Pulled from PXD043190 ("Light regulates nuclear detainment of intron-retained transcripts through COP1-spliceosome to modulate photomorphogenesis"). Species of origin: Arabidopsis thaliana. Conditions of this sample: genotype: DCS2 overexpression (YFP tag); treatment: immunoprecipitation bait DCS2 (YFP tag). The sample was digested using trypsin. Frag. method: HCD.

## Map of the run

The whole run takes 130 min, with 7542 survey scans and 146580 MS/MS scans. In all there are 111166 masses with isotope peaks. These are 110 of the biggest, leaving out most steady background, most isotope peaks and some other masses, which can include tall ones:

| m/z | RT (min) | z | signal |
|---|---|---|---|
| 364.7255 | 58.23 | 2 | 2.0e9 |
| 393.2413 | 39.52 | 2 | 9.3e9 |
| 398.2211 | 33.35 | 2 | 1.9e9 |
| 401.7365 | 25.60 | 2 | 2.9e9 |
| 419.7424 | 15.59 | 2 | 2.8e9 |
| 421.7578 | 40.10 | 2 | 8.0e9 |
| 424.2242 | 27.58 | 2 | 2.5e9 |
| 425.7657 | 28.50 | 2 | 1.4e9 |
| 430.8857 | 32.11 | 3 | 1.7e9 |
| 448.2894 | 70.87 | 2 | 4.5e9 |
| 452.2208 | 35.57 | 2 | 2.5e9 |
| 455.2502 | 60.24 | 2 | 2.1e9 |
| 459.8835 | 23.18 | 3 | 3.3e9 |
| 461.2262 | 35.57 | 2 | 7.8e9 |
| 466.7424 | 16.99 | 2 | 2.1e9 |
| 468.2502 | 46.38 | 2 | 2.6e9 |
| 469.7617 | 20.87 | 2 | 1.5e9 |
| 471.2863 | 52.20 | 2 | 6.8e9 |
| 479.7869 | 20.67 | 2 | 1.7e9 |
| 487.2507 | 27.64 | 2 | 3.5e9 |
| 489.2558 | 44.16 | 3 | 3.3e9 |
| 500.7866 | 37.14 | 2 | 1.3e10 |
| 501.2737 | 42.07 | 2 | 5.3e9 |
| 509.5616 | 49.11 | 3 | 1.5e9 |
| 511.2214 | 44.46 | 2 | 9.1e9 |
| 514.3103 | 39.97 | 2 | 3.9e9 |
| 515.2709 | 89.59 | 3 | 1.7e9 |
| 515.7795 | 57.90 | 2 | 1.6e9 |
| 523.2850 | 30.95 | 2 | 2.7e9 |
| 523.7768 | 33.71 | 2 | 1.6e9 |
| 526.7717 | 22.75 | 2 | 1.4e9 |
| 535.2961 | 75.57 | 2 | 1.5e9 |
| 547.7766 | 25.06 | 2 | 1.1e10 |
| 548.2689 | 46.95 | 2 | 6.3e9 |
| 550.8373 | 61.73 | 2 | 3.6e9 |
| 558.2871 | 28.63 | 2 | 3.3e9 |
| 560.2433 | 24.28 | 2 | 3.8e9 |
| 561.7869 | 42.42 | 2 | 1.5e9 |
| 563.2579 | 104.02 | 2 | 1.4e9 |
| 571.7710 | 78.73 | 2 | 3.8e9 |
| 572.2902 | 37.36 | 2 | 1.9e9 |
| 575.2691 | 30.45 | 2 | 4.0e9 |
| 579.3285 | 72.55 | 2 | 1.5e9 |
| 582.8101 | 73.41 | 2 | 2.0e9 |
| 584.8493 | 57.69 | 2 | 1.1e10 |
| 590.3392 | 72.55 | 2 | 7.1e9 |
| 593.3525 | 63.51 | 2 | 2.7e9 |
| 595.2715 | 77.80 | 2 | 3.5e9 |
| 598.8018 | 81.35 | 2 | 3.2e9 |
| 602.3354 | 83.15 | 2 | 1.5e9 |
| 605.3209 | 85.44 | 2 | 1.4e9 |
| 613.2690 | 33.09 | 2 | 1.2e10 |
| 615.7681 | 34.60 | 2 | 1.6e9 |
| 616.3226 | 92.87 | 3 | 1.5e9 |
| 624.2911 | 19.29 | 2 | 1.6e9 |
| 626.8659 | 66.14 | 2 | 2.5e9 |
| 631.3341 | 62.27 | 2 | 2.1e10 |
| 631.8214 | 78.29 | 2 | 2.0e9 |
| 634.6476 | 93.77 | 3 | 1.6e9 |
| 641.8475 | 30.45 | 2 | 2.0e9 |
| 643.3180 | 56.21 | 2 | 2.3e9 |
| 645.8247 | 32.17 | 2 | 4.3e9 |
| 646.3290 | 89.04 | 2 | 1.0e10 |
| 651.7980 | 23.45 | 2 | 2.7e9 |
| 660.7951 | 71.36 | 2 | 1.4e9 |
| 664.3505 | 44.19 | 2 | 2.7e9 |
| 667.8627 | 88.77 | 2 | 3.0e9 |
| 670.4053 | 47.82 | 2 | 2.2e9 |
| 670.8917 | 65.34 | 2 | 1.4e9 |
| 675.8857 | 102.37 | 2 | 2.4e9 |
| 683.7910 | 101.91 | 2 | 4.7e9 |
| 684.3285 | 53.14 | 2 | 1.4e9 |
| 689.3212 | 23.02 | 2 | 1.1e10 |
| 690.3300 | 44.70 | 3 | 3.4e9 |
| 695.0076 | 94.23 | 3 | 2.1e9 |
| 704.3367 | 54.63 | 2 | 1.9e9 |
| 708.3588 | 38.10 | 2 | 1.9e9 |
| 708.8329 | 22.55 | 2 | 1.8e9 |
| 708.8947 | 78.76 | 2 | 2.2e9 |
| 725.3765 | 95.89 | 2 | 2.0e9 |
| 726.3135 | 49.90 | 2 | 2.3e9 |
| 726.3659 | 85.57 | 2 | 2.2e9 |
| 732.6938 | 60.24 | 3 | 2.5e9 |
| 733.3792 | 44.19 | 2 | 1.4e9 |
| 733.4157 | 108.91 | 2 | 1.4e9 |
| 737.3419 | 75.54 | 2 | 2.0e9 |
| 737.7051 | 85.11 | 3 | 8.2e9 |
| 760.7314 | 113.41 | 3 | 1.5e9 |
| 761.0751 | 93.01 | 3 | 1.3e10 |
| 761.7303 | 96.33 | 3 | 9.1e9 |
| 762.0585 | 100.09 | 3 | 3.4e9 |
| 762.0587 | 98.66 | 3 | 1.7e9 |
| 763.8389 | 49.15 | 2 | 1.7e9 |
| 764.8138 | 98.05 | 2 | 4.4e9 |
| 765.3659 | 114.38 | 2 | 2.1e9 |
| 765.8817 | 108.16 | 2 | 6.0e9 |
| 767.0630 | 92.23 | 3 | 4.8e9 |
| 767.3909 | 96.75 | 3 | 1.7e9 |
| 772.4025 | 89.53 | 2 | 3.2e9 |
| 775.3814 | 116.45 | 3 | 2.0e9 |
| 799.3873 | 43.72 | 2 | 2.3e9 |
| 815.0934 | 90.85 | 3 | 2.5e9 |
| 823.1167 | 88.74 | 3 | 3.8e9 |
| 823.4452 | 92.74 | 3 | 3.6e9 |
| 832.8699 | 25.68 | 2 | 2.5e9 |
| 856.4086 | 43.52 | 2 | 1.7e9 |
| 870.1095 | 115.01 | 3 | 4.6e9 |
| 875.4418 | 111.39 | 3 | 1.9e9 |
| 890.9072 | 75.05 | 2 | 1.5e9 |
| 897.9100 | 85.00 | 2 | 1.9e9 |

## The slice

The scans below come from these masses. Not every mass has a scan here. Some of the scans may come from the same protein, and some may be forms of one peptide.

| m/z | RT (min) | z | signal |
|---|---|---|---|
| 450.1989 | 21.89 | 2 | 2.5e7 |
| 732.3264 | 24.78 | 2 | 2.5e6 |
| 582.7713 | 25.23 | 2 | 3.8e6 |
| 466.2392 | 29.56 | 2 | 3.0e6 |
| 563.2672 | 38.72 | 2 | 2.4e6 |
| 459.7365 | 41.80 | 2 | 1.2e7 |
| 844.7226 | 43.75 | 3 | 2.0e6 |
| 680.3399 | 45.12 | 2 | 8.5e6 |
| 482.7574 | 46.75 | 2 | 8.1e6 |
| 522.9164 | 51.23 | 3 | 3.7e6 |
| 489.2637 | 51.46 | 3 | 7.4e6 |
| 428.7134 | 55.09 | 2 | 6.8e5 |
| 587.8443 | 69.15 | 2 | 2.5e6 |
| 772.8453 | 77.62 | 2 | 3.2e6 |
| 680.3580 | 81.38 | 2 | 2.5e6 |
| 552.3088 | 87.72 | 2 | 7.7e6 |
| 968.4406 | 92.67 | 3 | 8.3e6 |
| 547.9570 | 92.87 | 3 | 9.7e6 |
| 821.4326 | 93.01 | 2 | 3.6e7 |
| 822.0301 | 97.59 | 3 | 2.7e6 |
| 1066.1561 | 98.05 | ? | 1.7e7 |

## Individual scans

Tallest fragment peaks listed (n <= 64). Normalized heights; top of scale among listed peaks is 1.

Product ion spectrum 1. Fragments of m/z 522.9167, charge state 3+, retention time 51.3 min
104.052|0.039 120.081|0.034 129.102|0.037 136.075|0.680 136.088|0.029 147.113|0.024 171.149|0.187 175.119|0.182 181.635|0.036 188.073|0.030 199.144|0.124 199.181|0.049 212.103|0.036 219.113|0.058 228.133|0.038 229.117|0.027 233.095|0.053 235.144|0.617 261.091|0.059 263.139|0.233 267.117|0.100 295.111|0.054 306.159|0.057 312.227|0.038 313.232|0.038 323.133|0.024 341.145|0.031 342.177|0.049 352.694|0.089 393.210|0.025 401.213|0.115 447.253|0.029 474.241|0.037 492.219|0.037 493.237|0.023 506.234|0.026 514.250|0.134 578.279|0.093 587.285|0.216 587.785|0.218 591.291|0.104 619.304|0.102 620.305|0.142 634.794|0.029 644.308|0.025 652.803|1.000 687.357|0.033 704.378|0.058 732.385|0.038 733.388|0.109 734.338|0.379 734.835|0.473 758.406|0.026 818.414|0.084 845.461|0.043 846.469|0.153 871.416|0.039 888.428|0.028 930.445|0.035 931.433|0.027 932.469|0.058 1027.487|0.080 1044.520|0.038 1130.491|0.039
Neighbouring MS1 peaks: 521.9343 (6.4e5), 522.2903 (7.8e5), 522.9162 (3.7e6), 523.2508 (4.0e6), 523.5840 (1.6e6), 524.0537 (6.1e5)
Peptide: VYMEPNEFRPER (99%)
From: Xanthotoxin 5-hydroxylase CYP82C4 (CYP82C4, Q9SZ46) (or a close relative)
Explained peaks: 104.052 [imm. M], 120.081 [imm. F], 136.075 [imm. Y], 175.119 [y1], 212.103 [internal PN], 233.095 [internal ME-CO], 235.144 [a2], 261.091 [internal ME], 263.139 [b2], 267.117 [internal YM-CO], 295.111 [internal YM], 323.133 [internal EPN-H2O], 341.145 [internal EPN], 352.694 [y5++], 401.213 [y3], 474.241 [y7++], 514.250 [y8-NH3++], 578.279 [y9-H2O++], 587.285 [y9++], 587.785 [y9++ M+1], 652.803 [y10++], 687.357 [y5-NH3], 704.378 [y5], 734.338 [y11++], 734.835 [y11++ M+1], 930.445 [y7-NH3], 1027.487 [y8-NH3], 1044.520 [y8]
Probable co-eluting peptide: VVLIGDSGVGK (2+, m/z 522.31): 147.113 [y1], 199.144 [b2], 312.227 [b3], 447.253 [y5], 619.304 [y7], 732.385 [y8]

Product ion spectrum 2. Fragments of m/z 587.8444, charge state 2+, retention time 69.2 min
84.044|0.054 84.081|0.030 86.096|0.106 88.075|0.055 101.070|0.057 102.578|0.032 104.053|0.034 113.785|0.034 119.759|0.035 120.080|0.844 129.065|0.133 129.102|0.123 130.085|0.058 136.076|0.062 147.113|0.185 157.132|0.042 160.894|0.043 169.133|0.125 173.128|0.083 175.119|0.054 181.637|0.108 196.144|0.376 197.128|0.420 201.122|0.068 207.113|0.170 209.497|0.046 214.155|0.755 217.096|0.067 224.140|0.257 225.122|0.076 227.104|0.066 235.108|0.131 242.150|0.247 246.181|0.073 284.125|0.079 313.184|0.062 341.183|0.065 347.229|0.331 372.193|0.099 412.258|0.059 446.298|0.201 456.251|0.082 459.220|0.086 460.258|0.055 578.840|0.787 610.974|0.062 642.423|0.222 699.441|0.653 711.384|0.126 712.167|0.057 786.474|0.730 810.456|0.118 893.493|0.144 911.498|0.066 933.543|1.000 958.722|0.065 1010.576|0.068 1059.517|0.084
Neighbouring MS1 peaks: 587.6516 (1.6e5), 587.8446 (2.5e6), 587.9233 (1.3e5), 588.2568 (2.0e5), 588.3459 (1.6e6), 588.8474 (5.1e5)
Peptide: QIFSGPVVTVK (99%)
From: Putative 4-hydroxy-4-methyl-2-oxoglutarate aldolase 1 (At3g02770, Q9M8R9) (or a close relative)
Explained peaks: 84.044 [imm. Q-NH3], 84.081 [imm. K-NH3], 86.096 [imm. L/I], 101.070 [a1], 120.080 [imm. F], 129.102 [y1-H2O], 130.085 [y1-NH3], 147.113 [y1], 169.133 [internal PV-CO], 173.128 [internal VT-CO], 197.128 [internal PV], 201.122 [internal VT], 207.113 [internal FS-CO], 214.155 [a2], 217.096 [internal FS-H2O], 224.140 [b2-H2O], 225.122 [b2-NH3], 235.108 [internal FS], 242.150 [b2], 246.181 [y2], 341.183 [internal SGPV], 347.229 [y3], 372.193 [b3-NH3], 446.298 [y4], 459.220 [b4-NH3], 578.840 [precursor-H2O++], 642.423 [y6], 699.441 [y7], 711.384 [b7-H2O], 786.474 [y8], 810.456 [b8-H2O], 911.498 [b9-H2O], 933.543 [y9], 1010.576 [b10-H2O]

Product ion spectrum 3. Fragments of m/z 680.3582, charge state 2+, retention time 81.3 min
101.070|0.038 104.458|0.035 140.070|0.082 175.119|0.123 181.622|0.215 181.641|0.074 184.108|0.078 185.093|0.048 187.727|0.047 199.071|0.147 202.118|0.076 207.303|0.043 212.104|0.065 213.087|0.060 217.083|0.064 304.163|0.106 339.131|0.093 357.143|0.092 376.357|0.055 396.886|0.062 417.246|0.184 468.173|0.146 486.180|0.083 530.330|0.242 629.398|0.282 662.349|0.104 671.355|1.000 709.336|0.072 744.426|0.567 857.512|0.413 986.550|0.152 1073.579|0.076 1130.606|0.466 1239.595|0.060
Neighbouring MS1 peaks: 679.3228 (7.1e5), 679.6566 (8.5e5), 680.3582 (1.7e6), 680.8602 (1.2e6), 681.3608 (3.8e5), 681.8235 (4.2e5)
Peptide: QTGSELDVILER (99%)
From: Xanthotoxin 5-hydroxylase CYP82C4 (CYP82C4, Q9SZ46)
Explained peaks: 101.070 [a1], 175.119 [y1], 199.071 [internal SE-H2O], 202.118 [a2], 212.104 [b2-H2O], 213.087 [b2-NH3], 217.083 [internal SE], 304.163 [y2], 357.143 [b4-NH3], 417.246 [y3], 486.180 [b5-NH3], 530.330 [y4], 629.398 [y5], 671.355 [precursor-H2O++], 744.426 [y6], 857.512 [y7], 986.550 [y8], 1073.579 [y9], 1130.606 [y10]

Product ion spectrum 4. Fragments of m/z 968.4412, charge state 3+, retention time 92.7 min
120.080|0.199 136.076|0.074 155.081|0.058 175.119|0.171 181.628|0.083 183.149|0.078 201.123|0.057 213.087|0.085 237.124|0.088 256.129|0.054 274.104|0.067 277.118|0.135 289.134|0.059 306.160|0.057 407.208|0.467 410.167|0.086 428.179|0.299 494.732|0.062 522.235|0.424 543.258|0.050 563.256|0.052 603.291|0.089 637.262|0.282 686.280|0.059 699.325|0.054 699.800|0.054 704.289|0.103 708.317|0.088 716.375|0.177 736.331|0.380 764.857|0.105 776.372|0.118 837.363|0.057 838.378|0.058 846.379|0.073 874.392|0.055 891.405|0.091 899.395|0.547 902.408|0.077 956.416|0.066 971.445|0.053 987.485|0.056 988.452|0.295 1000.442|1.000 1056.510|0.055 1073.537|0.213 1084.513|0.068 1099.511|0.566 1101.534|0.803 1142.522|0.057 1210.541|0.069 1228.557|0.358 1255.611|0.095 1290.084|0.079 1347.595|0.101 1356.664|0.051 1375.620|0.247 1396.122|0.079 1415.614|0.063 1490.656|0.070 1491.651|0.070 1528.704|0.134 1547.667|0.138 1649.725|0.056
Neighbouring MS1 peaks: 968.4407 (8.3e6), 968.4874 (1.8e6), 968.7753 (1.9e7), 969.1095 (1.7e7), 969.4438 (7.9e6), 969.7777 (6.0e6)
Peptide: LPDSFRPSSNPGTGDFEVTYVDDTMR (99%)
From: Plastid-lipid-associated protein 6, chloroplastic (PAP6, Q9LW57)
Explained peaks: 120.080 [imm. F], 136.076 [imm. Y], 155.081 [internal PG], 175.119 [y1], 183.149 [a2], 201.123 [internal VT], 213.087 [internal PD], 256.129 [internal PGT], 274.104 [internal TGD], 277.118 [internal FE], 289.134 [y2-NH3], 306.160 [y2], 407.208 [y3], 428.179 [internal PGTGD], 522.235 [y4], 603.291 [internal PDSFR], 637.262 [y5], 716.375 [b6], 736.331 [y6], 764.857 [b15++], 899.395 [y7], 987.485 [b9], 1000.442 [y8], 1073.537 [a10], 1099.511 [y9], 1101.534 [b10], 1210.541 [y10-H2O], 1228.557 [y10], 1255.611 [b12], 1356.664 [b13], 1375.620 [y11], 1490.656 [y12], 1491.651 [y12 M+1], 1528.704 [b15], 1547.667 [y13]

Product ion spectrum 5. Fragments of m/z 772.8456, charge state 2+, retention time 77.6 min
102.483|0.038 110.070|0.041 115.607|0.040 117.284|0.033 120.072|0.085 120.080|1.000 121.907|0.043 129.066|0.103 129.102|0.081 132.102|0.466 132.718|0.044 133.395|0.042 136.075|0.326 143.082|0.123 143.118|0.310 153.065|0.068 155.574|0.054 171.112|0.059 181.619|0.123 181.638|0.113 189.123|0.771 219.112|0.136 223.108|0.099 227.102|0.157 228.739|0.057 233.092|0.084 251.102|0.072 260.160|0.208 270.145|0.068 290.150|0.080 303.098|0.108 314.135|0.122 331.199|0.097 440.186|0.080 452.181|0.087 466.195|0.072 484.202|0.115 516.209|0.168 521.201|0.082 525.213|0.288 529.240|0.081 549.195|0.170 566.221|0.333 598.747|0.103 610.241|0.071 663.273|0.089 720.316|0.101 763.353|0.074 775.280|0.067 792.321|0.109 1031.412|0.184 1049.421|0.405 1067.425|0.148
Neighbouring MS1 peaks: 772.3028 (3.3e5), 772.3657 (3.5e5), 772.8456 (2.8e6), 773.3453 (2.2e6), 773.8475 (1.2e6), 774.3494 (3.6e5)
Peptide: YSSNNPESSTFAAGL (99%)
From: Dolichyl-diphosphooligosaccharide--protein glycosyltransferase subunit 2 (RPN2, Q93Z16)
Explained peaks: 120.080 [imm. F], 129.066 [internal AG], 132.102 [y1], 136.075 [imm. Y], 143.082 [internal AA], 171.112 [y2-H2O], 189.123 [y2], 219.112 [internal FA], 223.108 [a2], 227.102 [internal PE], 233.092 [b2-H2O], 251.102 [b2], 260.160 [y3], 290.150 [internal FAA], 314.135 [internal PES], 331.199 [y4], 452.181 [b4], 549.195 [b5-NH3], 566.221 [b5], 663.273 [b6], 775.280 [b7-NH3], 792.321 [b7], 1049.421 [b10-H2O], 1067.425 [b10]

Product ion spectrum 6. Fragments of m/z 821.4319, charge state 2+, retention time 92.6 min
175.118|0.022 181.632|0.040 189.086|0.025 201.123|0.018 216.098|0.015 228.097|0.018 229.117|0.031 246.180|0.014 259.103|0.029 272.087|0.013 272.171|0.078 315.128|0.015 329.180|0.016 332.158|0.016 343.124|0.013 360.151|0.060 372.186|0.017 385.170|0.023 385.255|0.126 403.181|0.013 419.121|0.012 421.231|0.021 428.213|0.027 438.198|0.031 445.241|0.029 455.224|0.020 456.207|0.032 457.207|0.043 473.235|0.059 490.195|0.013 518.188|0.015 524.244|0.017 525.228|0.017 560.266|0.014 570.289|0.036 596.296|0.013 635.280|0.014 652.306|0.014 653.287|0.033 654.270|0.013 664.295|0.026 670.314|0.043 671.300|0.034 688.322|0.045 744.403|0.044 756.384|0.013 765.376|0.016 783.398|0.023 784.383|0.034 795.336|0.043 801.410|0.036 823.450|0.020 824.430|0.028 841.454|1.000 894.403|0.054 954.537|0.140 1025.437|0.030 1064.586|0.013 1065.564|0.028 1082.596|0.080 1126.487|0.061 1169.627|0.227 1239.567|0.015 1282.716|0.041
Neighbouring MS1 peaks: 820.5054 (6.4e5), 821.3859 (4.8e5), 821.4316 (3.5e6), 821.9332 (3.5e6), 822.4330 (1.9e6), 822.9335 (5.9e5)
Peptide: TSGNLSQIPPFDIPR (99%)
From: Plastid-lipid-associated protein 6, chloroplastic (PAP6, Q9LW57)
Explained peaks: 175.118 [y1], 189.086 [b2], 201.123 [internal LS], 216.098 [internal SQ], 228.097 [b3-H2O], 229.117 [internal DI], 259.103 [internal SGN], 272.171 [y2], 329.180 [internal LSQ], 332.158 [a4], 343.124 [b4-NH3], 360.151 [b4], 372.186 [internal SGNL], 385.255 [y3], 421.231 [y7++], 445.241 [a5], 455.224 [b5-H2O], 456.207 [b5-NH3], 457.207 [internal PPFD], 473.235 [b5], 560.266 [b6], 570.289 [internal PPFDI], 670.314 [b7-H2O], 671.300 [b7-NH3], 688.322 [b7], 744.403 [y6], 783.398 [b8-H2O], 784.383 [b8-NH3], 801.410 [b8], 823.450 [y7-H2O], 824.430 [y7-NH3], 841.454 [y7], 954.537 [y8], 1064.586 [y9-H2O], 1065.564 [y9-NH3], 1082.596 [y9], 1169.627 [y10], 1282.716 [y11]

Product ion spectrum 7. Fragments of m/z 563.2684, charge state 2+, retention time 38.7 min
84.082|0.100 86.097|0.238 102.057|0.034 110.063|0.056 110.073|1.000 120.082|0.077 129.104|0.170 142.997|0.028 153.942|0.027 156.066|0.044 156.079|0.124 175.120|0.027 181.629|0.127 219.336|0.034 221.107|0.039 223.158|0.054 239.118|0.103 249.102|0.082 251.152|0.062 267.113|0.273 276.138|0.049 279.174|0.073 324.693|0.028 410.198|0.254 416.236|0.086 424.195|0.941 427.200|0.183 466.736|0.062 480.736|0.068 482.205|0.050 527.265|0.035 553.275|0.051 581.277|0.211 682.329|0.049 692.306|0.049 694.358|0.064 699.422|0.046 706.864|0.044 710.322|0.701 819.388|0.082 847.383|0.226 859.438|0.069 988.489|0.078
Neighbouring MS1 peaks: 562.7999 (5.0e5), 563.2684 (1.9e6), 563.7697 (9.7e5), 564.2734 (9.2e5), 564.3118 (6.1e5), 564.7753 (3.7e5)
Peptide: HESQVEHIF (99%)
From: Dolichyl-diphosphooligosaccharide--protein glycosyltransferase subunit 2 (RPN2, Q93Z16)
Explained peaks: 86.097 [imm. L/I], 102.057 [imm. E], 110.073 [imm. H], 120.082 [imm. F], 223.158 [internal HI-CO], 239.118 [a2], 249.102 [b2-H2O], 251.152 [internal HI], 267.113 [b2], 279.174 [y2], 416.236 [y3], 424.195 [b7++], 480.736 [b8++], 482.205 [b4], 527.265 [y4-H2O], 581.277 [b5], 682.329 [a6], 692.306 [b6-H2O], 710.322 [b6], 819.388 [a7], 847.383 [b7], 859.438 [y7], 988.489 [y8]

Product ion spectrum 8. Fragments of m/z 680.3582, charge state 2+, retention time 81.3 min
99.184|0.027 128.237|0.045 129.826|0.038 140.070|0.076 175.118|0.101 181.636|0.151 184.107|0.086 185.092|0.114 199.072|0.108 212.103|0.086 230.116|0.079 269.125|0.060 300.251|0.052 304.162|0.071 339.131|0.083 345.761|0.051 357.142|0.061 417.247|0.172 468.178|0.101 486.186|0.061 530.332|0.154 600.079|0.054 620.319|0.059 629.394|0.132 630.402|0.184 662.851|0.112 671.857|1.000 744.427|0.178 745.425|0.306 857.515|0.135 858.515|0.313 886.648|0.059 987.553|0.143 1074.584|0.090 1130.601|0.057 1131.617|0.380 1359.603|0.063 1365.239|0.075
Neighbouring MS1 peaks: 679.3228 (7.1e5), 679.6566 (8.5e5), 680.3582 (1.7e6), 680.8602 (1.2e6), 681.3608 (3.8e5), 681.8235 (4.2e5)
The same precursor as scan 3 and at about the same time. Shared peaks include that scan's y1, y2, y3, y4, y5, y6, y7 and y10.
Peptide: QTGSELDVILER (99%)
From: Xanthotoxin 5-hydroxylase CYP82C4 (CYP82C4, Q9SZ46)
Explained peaks: 175.118 [y1], 212.103 [b2-H2O], 230.116 [b2], 269.125 [b3-H2O], 304.162 [y2], 357.142 [b4-NH3], 417.247 [y3], 486.186 [b5-NH3], 530.332 [y4], 629.394 [y5], 671.857 [precursor-NH3++], 744.427 [y6], 857.515 [y7], 1130.601 [y10]

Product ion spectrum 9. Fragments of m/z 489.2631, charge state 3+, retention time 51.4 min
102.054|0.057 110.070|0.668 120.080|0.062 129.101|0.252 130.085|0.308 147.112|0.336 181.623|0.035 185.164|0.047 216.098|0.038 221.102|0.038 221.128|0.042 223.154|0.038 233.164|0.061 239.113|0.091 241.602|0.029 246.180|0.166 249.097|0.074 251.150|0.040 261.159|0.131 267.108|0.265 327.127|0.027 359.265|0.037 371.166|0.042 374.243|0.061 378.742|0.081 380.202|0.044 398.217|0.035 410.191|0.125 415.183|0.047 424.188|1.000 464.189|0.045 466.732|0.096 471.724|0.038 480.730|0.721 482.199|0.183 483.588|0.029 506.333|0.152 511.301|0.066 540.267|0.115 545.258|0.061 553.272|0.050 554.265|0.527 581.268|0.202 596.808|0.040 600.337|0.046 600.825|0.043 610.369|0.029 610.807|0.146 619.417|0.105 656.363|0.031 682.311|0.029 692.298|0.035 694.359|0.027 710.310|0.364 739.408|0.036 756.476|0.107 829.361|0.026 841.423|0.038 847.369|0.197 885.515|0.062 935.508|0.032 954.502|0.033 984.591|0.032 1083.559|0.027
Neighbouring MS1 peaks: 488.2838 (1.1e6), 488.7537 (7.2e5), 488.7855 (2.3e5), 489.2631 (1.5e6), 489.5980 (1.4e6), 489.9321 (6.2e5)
Against scan 7, this peptide measures about 340.25 Da heavier. Recurring here: that scan's b2, b4, b5, b6, b7, b7++ and b8++. Moved by the same mass: that scan's y2 to 619.417 (y5 here), y3 to 756.476 (y6 here).
Peptide: HESQVEHIFLVK (99%)
From: Dolichyl-diphosphooligosaccharide--protein glycosyltransferase subunit 2 (RPN2, Q93Z16)
Explained peaks: 102.054 [imm. E], 110.070 [imm. H], 120.080 [imm. F], 129.101 [y1-H2O], 130.085 [y1-NH3], 147.112 [y1], 216.098 [internal SQ], 223.154 [internal HI-CO], 233.164 [internal IF-CO], 239.113 [a2], 241.602 [b4++], 246.180 [y2], 249.097 [b2-H2O], 251.150 [internal HI], 261.159 [internal IF], 267.108 [b2], 359.265 [y3], 374.243 [internal IFL], 378.742 [y6++], 398.217 [internal HIF], 415.183 [b7-H2O++], 424.188 [b7++], 464.189 [b4-H2O], 471.724 [b8-H2O++], 480.730 [b8++], 482.199 [b4], 483.588 [precursor-NH3+++], 506.333 [y4], 511.301 [internal HIFL], 545.258 [b9-H2O++], 553.272 [a5], 554.265 [b9++], 581.268 [b5], 600.337 [y10++], 610.807 [b10++], 619.417 [y5], 682.311 [a6], 692.298 [b6-H2O], 710.310 [b6], 756.476 [y6], 829.361 [b7-H2O], 847.369 [b7], 885.515 [y7], 984.591 [y8]

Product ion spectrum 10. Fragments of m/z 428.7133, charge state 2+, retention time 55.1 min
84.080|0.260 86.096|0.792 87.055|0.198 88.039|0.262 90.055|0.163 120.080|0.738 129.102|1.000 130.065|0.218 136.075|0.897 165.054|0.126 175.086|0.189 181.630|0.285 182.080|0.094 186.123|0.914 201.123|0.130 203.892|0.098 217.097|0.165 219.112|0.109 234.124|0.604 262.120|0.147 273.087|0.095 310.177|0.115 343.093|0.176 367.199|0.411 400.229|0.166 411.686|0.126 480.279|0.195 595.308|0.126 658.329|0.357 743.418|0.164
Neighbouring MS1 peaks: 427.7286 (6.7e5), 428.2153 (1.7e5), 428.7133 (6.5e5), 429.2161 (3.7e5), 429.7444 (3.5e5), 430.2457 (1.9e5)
Peptide: NFDIGKY (99%)
From: Dolichyl-diphosphooligosaccharide--protein glycosyltransferase subunit 2 (RPN2, Q93Z16)
Explained peaks: 84.080 [imm. K-NH3], 86.096 [imm. L/I], 87.055 [a1], 88.039 [imm. D], 120.080 [imm. F], 136.075 [imm. Y], 182.080 [y1], 186.123 [internal GK], 234.124 [a2], 262.120 [b2], 310.177 [y2], 367.199 [y3], 480.279 [y4], 595.308 [y5], 658.329 [b6-NH3]

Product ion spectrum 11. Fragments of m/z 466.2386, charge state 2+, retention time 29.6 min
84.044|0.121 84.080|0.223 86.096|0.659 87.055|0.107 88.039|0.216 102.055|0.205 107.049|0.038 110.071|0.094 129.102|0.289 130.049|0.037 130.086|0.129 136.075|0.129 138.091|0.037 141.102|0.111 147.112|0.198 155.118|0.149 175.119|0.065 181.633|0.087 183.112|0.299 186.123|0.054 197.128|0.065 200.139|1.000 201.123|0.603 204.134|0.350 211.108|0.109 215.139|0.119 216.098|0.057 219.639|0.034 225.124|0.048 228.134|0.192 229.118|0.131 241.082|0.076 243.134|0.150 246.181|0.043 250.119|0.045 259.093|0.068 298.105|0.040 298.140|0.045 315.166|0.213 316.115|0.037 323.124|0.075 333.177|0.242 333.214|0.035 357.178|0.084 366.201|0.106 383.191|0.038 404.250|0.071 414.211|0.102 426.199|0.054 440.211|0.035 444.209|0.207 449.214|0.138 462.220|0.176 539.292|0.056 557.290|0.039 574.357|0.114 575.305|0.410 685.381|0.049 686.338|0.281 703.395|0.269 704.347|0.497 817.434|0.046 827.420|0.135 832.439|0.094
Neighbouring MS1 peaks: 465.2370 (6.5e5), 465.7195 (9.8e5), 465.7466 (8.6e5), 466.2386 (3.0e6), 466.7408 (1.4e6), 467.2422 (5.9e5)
Peptide: NLELEEGK (99%)
From: Aha1 domain-containing protein (MEC18.18, Q9LHL7)
Explained peaks: 84.044 [imm. E-H2O], 84.080 [imm. K-NH3], 86.096 [imm. L/I], 87.055 [a1], 102.055 [imm. E], 129.102 [y1-H2O], 130.086 [y1-NH3], 147.112 [y1], 186.123 [y2-H2O], 200.139 [a2], 204.134 [y2], 211.108 [b2-NH3], 215.139 [internal LE-CO], 225.124 [internal LE-H2O], 228.134 [b2], 241.082 [internal EE-H2O], 243.134 [internal LE], 259.093 [internal EE], 298.105 [internal EEG-H2O], 315.166 [y3-H2O], 316.115 [internal EEG], 333.177 [y3], 357.178 [b3], 444.209 [y4-H2O], 462.220 [y4], 557.290 [y5-H2O], 575.305 [y5], 686.338 [y6-H2O], 704.347 [y6], 817.434 [y7]

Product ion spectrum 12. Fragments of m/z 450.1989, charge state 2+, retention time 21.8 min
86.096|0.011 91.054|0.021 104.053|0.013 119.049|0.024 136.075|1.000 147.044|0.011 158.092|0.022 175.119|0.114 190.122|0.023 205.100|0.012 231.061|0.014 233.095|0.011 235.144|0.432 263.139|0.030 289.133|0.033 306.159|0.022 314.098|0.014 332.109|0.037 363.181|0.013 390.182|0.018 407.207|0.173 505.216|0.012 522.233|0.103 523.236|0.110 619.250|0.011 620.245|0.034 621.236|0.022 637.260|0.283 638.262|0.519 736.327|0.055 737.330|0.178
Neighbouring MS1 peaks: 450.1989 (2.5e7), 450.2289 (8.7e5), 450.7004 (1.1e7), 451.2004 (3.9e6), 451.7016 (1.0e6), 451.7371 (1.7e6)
Compared with scan 4, this peptide measures about 2003.92 Da lighter. Shared peaks include that scan's y1, y2, y3, y4, y5 and y6.
Peptide: YVDDTMR (99%)
From: Plastid-lipid-associated protein 6, chloroplastic (PAP6, Q9LW57)
Explained peaks: 104.053 [imm. M], 136.075 [imm. Y], 158.092 [y1-NH3], 175.119 [y1], 205.100 [internal TM-CO], 231.061 [internal DD], 233.095 [internal TM], 235.144 [a2], 263.139 [b2], 289.133 [y2-NH3], 306.159 [y2], 314.098 [internal DDT-H2O], 332.109 [internal DDT], 390.182 [y3-NH3], 407.207 [y3], 522.233 [y4], 619.250 [y5-H2O], 637.260 [y5], 736.327 [y6]

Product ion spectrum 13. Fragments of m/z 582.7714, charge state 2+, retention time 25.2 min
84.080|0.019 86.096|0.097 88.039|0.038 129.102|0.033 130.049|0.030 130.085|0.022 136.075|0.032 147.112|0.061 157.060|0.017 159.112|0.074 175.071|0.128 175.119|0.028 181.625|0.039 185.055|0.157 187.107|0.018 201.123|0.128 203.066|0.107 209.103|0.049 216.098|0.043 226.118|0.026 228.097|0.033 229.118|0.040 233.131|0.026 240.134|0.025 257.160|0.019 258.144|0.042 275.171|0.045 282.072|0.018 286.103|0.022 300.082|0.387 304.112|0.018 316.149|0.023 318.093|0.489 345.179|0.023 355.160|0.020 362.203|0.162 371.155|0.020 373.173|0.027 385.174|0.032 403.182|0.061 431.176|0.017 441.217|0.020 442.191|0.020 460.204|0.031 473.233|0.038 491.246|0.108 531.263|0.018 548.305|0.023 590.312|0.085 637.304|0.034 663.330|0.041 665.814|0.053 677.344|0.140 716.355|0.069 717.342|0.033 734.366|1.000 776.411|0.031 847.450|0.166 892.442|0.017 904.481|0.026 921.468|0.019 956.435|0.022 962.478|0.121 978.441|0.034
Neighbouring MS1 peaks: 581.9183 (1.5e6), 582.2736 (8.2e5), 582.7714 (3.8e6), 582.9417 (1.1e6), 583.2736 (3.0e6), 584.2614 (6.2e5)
Peptide: DSDIGSVESQK (99%)
From: Dolichyl-diphosphooligosaccharide--protein glycosyltransferase subunit 2 (RPN2, Q93Z16)
Explained peaks: 84.080 [imm. K-NH3], 86.096 [imm. L/I], 88.039 [a1], 129.102 [y1-H2O], 130.085 [y1-NH3], 147.112 [y1], 159.112 [internal SV-CO], 175.071 [a2], 185.055 [b2-H2O], 187.107 [internal SV], 201.123 [internal DI-CO], 203.066 [b2], 216.098 [internal SQ], 229.118 [internal DI], 257.160 [y2-H2O], 258.144 [y2-NH3], 275.171 [y2], 300.082 [b3-H2O], 316.149 [internal SDI], 318.093 [b3], 345.179 [y3-NH3], 362.203 [y3], 373.173 [internal SDIG], 403.182 [a4], 431.176 [b4], 473.233 [y4-H2O], 491.246 [y4], 590.312 [y5], 677.344 [y6], 716.355 [y7-H2O], 717.342 [y7-NH3], 734.366 [y7], 847.450 [y8], 962.478 [y9]

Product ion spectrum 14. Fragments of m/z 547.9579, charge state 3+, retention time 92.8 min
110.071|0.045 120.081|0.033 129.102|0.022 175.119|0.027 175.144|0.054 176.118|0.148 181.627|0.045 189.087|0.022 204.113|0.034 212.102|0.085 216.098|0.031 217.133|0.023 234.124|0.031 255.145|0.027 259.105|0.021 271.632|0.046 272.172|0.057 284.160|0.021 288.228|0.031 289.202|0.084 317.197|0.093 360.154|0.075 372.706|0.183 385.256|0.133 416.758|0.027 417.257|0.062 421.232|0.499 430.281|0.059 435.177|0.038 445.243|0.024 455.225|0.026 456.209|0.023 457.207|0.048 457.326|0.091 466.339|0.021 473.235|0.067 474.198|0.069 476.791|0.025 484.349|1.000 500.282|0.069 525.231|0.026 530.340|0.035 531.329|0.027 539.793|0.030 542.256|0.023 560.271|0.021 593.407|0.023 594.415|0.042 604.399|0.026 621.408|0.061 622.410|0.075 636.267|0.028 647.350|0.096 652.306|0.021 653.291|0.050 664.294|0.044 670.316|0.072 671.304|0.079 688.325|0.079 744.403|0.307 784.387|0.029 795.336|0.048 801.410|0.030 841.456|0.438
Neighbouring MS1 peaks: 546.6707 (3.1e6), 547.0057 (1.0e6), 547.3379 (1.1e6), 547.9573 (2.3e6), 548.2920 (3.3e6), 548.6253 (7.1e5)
The same neutral mass as scan 6, in a different charge state and at about the same time. Shared peaks include that scan's b7, b8, y1, y2, y3, y6, y7 and y7++.
Peptide: TSGNLSQIPPFDIPR (99%)
From: Plastid-lipid-associated protein 6, chloroplastic (PAP6, Q9LW57)
Explained peaks: 120.081 [imm. F], 175.119 [y1], 189.087 [b2], 216.098 [internal SQ], 255.145 [y2-NH3], 259.105 [internal SGN], 272.172 [y2], 360.154 [b4], 372.706 [y6++], 385.256 [y3], 421.232 [y7++], 445.243 [a5], 455.225 [b5-H2O], 456.209 [b5-NH3], 457.207 [internal PPFD], 473.235 [b5], 500.282 [y4], 542.256 [b6-H2O], 560.271 [b6], 647.350 [y5], 670.316 [b7-H2O], 671.304 [b7-NH3], 688.325 [b7], 744.403 [y6], 784.387 [b8-NH3], 801.410 [b8], 841.456 [y7]

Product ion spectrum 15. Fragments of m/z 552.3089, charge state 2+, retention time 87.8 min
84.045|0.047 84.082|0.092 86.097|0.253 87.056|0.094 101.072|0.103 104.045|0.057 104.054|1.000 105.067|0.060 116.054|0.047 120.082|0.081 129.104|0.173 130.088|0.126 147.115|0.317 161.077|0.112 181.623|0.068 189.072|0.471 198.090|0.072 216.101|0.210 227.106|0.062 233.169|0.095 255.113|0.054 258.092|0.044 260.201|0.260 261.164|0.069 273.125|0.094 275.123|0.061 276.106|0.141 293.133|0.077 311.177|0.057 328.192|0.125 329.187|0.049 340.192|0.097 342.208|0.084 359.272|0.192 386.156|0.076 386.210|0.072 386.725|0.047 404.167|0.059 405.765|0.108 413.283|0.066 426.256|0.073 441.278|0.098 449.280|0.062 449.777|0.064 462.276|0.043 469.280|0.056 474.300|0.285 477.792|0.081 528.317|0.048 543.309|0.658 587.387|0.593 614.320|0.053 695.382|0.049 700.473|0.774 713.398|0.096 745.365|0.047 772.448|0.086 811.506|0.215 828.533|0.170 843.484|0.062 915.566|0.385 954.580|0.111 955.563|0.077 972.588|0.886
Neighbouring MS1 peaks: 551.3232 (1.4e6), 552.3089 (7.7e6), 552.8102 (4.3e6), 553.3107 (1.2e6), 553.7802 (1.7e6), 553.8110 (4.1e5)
Peptide: MGSQLLDVLK (99%)
From: Transmembrane protein (AXX17_At3g50660, A0A178VDT3)
Explained peaks: 84.045 [imm. Q-NH3], 84.082 [imm. K-NH3], 86.097 [imm. L/I], 101.072 [imm. Q], 104.054 [imm. M], 129.104 [y1-H2O], 130.088 [y1-NH3], 147.115 [y1], 161.077 [a2], 189.072 [b2], 198.090 [internal SQ-H2O], 216.101 [internal SQ], 255.113 [internal GSQ-H2O], 258.092 [b3-H2O], 260.201 [y2], 273.125 [internal GSQ], 276.106 [b3], 311.177 [internal SQL-H2O], 328.192 [internal LDV], 329.187 [internal SQL], 342.208 [internal LLD], 359.272 [y3], 386.156 [b4-H2O], 386.210 [internal GSQL], 404.167 [b4], 405.765 [y7-H2O++], 441.278 [internal LLDV], 449.280 [y8-H2O++], 449.777 [y8-NH3++], 474.300 [y4], 477.792 [y9-H2O++], 543.309 [precursor-H2O++], 587.387 [y5], 700.473 [y6], 745.365 [b7], 811.506 [y7-NH3], 828.533 [y7], 915.566 [y8], 954.580 [y9-H2O], 955.563 [y9-NH3], 972.588 [y9]

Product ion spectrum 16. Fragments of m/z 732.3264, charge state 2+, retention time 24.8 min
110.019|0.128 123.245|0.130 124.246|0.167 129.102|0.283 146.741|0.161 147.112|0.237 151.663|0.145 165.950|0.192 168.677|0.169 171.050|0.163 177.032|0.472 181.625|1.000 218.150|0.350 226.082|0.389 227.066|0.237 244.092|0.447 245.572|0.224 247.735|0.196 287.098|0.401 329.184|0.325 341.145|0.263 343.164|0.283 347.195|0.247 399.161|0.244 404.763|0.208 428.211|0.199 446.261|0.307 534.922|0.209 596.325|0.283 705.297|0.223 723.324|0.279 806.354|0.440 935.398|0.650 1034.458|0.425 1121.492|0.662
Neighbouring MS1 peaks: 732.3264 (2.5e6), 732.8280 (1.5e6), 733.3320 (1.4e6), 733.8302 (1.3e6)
Peptide: QDVSVETGEENEK (99%)
From: Nuclear pore complex protein NUP50B (NUP50B, Q9LW88)
Explained peaks: 129.102 [y1-H2O], 147.112 [y1], 226.082 [b2-H2O], 227.066 [b2-NH3], 244.092 [b2], 343.164 [b3], 705.297 [y6], 723.324 [precursor-H2O++], 806.354 [y7], 935.398 [y8], 1034.458 [y9], 1121.492 [y10]

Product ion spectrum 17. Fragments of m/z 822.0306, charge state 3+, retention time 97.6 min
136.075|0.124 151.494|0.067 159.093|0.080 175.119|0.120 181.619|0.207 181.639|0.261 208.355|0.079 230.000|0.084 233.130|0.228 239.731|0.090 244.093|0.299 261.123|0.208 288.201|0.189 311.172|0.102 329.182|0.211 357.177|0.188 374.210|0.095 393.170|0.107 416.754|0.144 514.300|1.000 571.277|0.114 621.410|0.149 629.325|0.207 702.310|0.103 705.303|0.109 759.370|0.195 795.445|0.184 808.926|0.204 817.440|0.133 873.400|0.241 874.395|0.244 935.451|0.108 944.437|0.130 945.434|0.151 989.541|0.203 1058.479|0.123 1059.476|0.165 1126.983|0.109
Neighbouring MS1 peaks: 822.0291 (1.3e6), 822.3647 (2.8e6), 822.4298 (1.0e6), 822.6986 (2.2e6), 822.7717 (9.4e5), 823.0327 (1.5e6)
Peptide: ADGLVDMPYISDENADEDPEIR (99%)
From: Aha1 domain-containing protein (MEC18.18, Q9LHL7)
Explained peaks: 136.075 [imm. Y], 175.119 [y1], 233.130 [internal PY-CO], 244.093 [b3], 261.123 [internal PY], 288.201 [y2], 329.182 [a4], 357.177 [b4], 374.210 [internal PYI], 514.300 [y4], 571.277 [b6], 629.325 [y5], 702.310 [b7], 873.400 [y7], 944.437 [y8], 945.434 [y8 M+1], 1058.479 [y9]

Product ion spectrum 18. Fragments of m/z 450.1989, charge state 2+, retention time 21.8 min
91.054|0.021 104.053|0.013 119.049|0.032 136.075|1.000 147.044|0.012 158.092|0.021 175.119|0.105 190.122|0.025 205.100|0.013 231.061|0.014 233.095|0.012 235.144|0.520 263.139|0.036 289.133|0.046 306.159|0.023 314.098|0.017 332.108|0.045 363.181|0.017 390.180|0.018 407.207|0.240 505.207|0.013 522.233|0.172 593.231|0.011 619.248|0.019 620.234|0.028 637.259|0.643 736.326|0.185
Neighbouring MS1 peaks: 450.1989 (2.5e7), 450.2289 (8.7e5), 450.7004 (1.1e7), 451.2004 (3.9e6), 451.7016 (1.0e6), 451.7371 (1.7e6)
Same precursor as scan 12 and at about the same time. Shared peaks include scan 12's b2, y1, y2, y3, y4, y5 and y6.
Peptide: YVDDTMR (99%)
From: Plastid-lipid-associated protein 6, chloroplastic (PAP6, Q9LW57)
Explained peaks: 104.053 [imm. M], 136.075 [imm. Y], 158.092 [y1-NH3], 175.119 [y1], 205.100 [internal TM-CO], 231.061 [internal DD], 233.095 [internal TM], 235.144 [a2], 263.139 [b2], 289.133 [y2-NH3], 306.159 [y2], 314.098 [internal DDT-H2O], 332.108 [internal DDT], 390.180 [y3-NH3], 407.207 [y3], 505.207 [y4-NH3], 522.233 [y4], 619.248 [y5-H2O], 620.234 [y5-NH3], 637.259 [y5], 736.326 [y6]

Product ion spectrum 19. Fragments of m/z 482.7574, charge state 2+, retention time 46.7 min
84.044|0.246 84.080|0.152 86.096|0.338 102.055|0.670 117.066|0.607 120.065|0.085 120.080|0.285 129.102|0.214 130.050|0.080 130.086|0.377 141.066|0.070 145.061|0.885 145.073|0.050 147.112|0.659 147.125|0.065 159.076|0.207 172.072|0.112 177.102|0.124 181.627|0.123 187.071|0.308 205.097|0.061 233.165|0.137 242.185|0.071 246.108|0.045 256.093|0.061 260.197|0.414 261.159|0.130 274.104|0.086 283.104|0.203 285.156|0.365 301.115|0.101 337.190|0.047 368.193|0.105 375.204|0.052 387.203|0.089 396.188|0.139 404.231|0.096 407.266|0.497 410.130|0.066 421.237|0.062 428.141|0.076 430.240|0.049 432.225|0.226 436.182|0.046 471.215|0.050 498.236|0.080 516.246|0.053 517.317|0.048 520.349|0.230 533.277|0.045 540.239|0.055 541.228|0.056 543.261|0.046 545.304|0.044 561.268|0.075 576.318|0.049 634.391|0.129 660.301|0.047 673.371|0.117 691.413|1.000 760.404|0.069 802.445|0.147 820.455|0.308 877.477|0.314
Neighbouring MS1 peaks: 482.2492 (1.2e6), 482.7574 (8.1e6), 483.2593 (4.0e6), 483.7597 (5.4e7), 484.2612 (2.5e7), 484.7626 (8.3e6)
Peptide: SGEGNLFIK (99%)
From: Aha1 domain-containing protein (MEC18.18, Q9LHL7)
Explained peaks: 84.044 [imm. E-H2O], 84.080 [imm. K-NH3], 86.096 [imm. L/I], 102.055 [imm. E], 117.066 [a2], 120.080 [imm. F], 129.102 [y1-H2O], 130.086 [y1-NH3], 145.061 [b2], 147.112 [y1], 159.076 [internal GE-CO], 172.072 [internal GN], 187.071 [internal GE], 233.165 [internal LF-CO], 242.185 [y2-H2O], 246.108 [a3], 256.093 [b3-H2O], 260.197 [y2], 261.159 [internal LF], 274.104 [b3], 283.104 [internal EGN-H2O], 285.156 [internal GNL], 301.115 [internal EGN], 375.204 [internal NLF], 407.266 [y3], 428.141 [b5-NH3], 430.240 [y8-H2O++], 432.225 [internal GNLF], 520.349 [y4], 540.239 [b6-H2O], 541.228 [b6-NH3], 634.391 [y5], 691.413 [y6], 802.445 [y7-H2O], 820.455 [y7], 877.477 [y8]

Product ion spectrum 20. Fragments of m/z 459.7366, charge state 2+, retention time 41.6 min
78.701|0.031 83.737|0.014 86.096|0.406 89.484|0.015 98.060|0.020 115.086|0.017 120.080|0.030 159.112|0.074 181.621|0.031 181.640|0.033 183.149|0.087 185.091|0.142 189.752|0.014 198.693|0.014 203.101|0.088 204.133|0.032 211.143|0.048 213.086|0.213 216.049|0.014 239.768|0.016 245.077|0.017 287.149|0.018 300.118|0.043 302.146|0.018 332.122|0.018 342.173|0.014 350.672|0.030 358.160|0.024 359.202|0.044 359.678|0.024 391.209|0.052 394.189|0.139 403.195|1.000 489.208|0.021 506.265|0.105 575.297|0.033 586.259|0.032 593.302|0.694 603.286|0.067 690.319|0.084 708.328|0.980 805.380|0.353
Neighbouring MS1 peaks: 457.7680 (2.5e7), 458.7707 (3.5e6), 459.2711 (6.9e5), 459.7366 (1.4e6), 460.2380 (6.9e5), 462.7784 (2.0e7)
Peptide: LPDSFRPS (99%)
From: Plastid-lipid-associated protein 6, chloroplastic (PAP6, Q9LW57)
Explained peaks: 86.096 [imm. L/I], 120.080 [imm. F], 183.149 [a2], 185.091 [y2-H2O], 203.101 [y2], 211.143 [b2], 213.086 [internal PD], 300.118 [internal PDS], 342.173 [y3-NH3], 359.202 [y3], 391.209 [internal SFR], 394.189 [y7-H2O++], 403.195 [y7++], 506.265 [y4], 575.297 [y5-H2O], 593.302 [y5], 603.286 [internal PDSFR], 690.319 [y6-H2O], 708.328 [y6], 805.380 [y7]

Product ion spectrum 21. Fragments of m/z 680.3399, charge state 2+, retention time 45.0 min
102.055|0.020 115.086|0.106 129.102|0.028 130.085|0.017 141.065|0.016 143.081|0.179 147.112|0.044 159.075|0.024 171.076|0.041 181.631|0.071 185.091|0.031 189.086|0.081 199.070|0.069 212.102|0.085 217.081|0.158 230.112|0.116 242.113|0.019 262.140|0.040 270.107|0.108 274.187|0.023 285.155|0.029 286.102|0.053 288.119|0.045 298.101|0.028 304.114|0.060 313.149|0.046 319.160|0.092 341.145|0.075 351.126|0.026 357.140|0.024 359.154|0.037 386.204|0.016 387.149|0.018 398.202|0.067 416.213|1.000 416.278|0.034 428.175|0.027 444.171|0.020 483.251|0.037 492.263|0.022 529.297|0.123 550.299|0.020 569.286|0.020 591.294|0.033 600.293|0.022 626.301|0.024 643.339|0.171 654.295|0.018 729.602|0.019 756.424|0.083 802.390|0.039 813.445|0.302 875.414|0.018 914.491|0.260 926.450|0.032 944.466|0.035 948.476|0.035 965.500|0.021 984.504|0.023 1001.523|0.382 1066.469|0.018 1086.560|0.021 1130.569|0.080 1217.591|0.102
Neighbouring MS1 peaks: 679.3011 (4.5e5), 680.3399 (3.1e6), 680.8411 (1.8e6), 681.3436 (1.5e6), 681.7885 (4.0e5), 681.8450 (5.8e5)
Peptide: AASESTGLNLPGDK (99%)
From: Dolichyl-diphosphooligosaccharide--protein glycosyltransferase subunit 2 (RPN2, Q93Z16)
Explained peaks: 102.055 [imm. E], 115.086 [a2], 129.102 [y1-H2O], 130.085 [y1-NH3], 141.065 [internal AS-H2O], 143.081 [b2], 147.112 [y1], 159.075 [internal AS], 171.076 [internal ST-H2O], 189.086 [internal ST], 199.070 [internal SE-H2O], 212.102 [b3-H2O], 217.081 [internal SE], 230.112 [b3], 262.140 [y2], 270.107 [internal PGD], 285.155 [internal GLN], 286.102 [internal SES-H2O], 288.119 [internal ASE], 304.114 [internal SES], 319.160 [y3], 341.145 [b4-H2O], 359.154 [b4], 386.204 [internal TGLN], 398.202 [y4-H2O], 416.213 [y4], 428.175 [b5-H2O], 492.263 [y10-H2O++], 529.297 [y5], 600.293 [y12-H2O++], 643.339 [y6], 756.424 [y7], 813.445 [y8], 914.491 [y9], 926.450 [b10-H2O], 944.466 [b10], 984.504 [y10-NH3], 1001.523 [y10], 1130.569 [y11], 1217.591 [y12]

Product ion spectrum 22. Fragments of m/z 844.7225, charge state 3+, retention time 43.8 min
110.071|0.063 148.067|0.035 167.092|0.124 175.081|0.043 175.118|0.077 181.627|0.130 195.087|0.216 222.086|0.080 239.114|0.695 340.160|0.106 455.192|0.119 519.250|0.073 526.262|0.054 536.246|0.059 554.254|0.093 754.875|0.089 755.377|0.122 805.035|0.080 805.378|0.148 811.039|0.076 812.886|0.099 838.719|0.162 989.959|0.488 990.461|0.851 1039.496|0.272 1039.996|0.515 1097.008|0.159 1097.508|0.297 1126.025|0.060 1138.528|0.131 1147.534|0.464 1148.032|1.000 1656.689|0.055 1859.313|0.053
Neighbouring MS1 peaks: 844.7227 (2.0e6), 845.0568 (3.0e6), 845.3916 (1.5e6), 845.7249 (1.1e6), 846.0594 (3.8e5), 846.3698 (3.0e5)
Peptide: THTDVPEEDRYGNATVVENTER (90%)
From: Aha1 domain-containing protein (MEC18.18, Q9LHL7)
Explained peaks: 110.071 [imm. H], 175.118 [y1], 239.114 [b2], 340.160 [b3], 455.192 [b4], 519.250 [y4], 526.262 [a5], 536.246 [b5-H2O], 554.254 [b5], 754.875 [y13++], 755.377 [y13++ M+1], 811.039 [y21+++], 838.719 [precursor-H2O+++], 989.959 [y17++], 990.461 [y17++ M+1], 1039.496 [y18++], 1039.996 [y18++ M+1], 1097.008 [y19++], 1097.508 [y19++ M+1], 1138.528 [y20-H2O++], 1147.534 [y20++], 1148.032 [y20++ M+1]

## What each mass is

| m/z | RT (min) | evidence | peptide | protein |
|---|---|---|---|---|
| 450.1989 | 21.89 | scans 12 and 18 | YVDDTMR | PAP6 |
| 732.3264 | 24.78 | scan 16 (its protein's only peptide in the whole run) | QDVSVETGEENEK | NUP50B (rests on one peptide) |
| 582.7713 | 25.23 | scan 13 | DSDIGSVESQK | RPN2 |
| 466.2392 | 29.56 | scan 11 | NLELEEGK | MEC18.18 |
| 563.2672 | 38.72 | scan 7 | HESQVEHIF | RPN2 |
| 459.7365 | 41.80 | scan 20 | LPDSFRPS | PAP6 |
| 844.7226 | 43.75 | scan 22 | THTDVPEEDRYGNATVVENTER | MEC18.18 |
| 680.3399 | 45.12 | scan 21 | AASESTGLNLPGDK | RPN2 |
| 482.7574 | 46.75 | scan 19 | SGEGNLFIK | MEC18.18 |
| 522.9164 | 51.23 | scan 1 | VYMEPNEFRPER | CYP82C4 (or a close relative) |
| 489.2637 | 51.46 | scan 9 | HESQVEHIFLVK | RPN2 |
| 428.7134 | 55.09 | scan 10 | NFDIGKY | RPN2 |
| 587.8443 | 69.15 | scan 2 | QIFSGPVVTVK | At3g02770 (or a close relative) |
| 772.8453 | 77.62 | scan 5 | YSSNNPESSTFAAGL | RPN2 |
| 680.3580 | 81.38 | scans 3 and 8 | QTGSELDVILER | CYP82C4 |
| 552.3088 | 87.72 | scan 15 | MGSQLLDVLK | Transmembrane protein (A0A178VDT3) |
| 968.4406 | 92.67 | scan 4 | LPDSFRPSSNPGTGDFEVTYVDDTMR | PAP6 |
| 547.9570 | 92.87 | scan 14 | TSGNLSQIPPFDIPR | PAP6 |
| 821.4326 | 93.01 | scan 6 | TSGNLSQIPPFDIPR | PAP6 |
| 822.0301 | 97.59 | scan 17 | ADGLVDMPYISDENADEDPEIR | MEC18.18 |
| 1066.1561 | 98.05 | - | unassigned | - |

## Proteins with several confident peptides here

- Scans 1, 3 and 8: 2 peptides of Xanthotoxin 5-hydroxylase CYP82C4 (CYP82C4, Q9SZ46). These scans cover residues 255-266 and 424-435 of its 524 residues. 1 of the peptides could also come from a close relative.
- Scans 4, 6, 12, 14, 18 and 20: 4 peptides of Plastid-lipid-associated protein 6, chloroplastic (PAP6, Q9LW57). These scans cover residues 229-269 of its 284 residues.
- Scans 5, 7, 9, 10, 13 and 21: 6 peptides of Dolichyl-diphosphooligosaccharide--protein glycosyltransferase subunit 2 (RPN2, Q93Z16). These scans cover residues 175-189, 260-273, 384-390, 434-444 and 489-500 of its 691 residues.
- Scans 11, 17, 19 and 22: 4 peptides of Aha1 domain-containing protein (MEC18.18, Q9LHL7). These scans cover residues 51-59, 106-127, 278-285 and 321-342 of its 360 residues.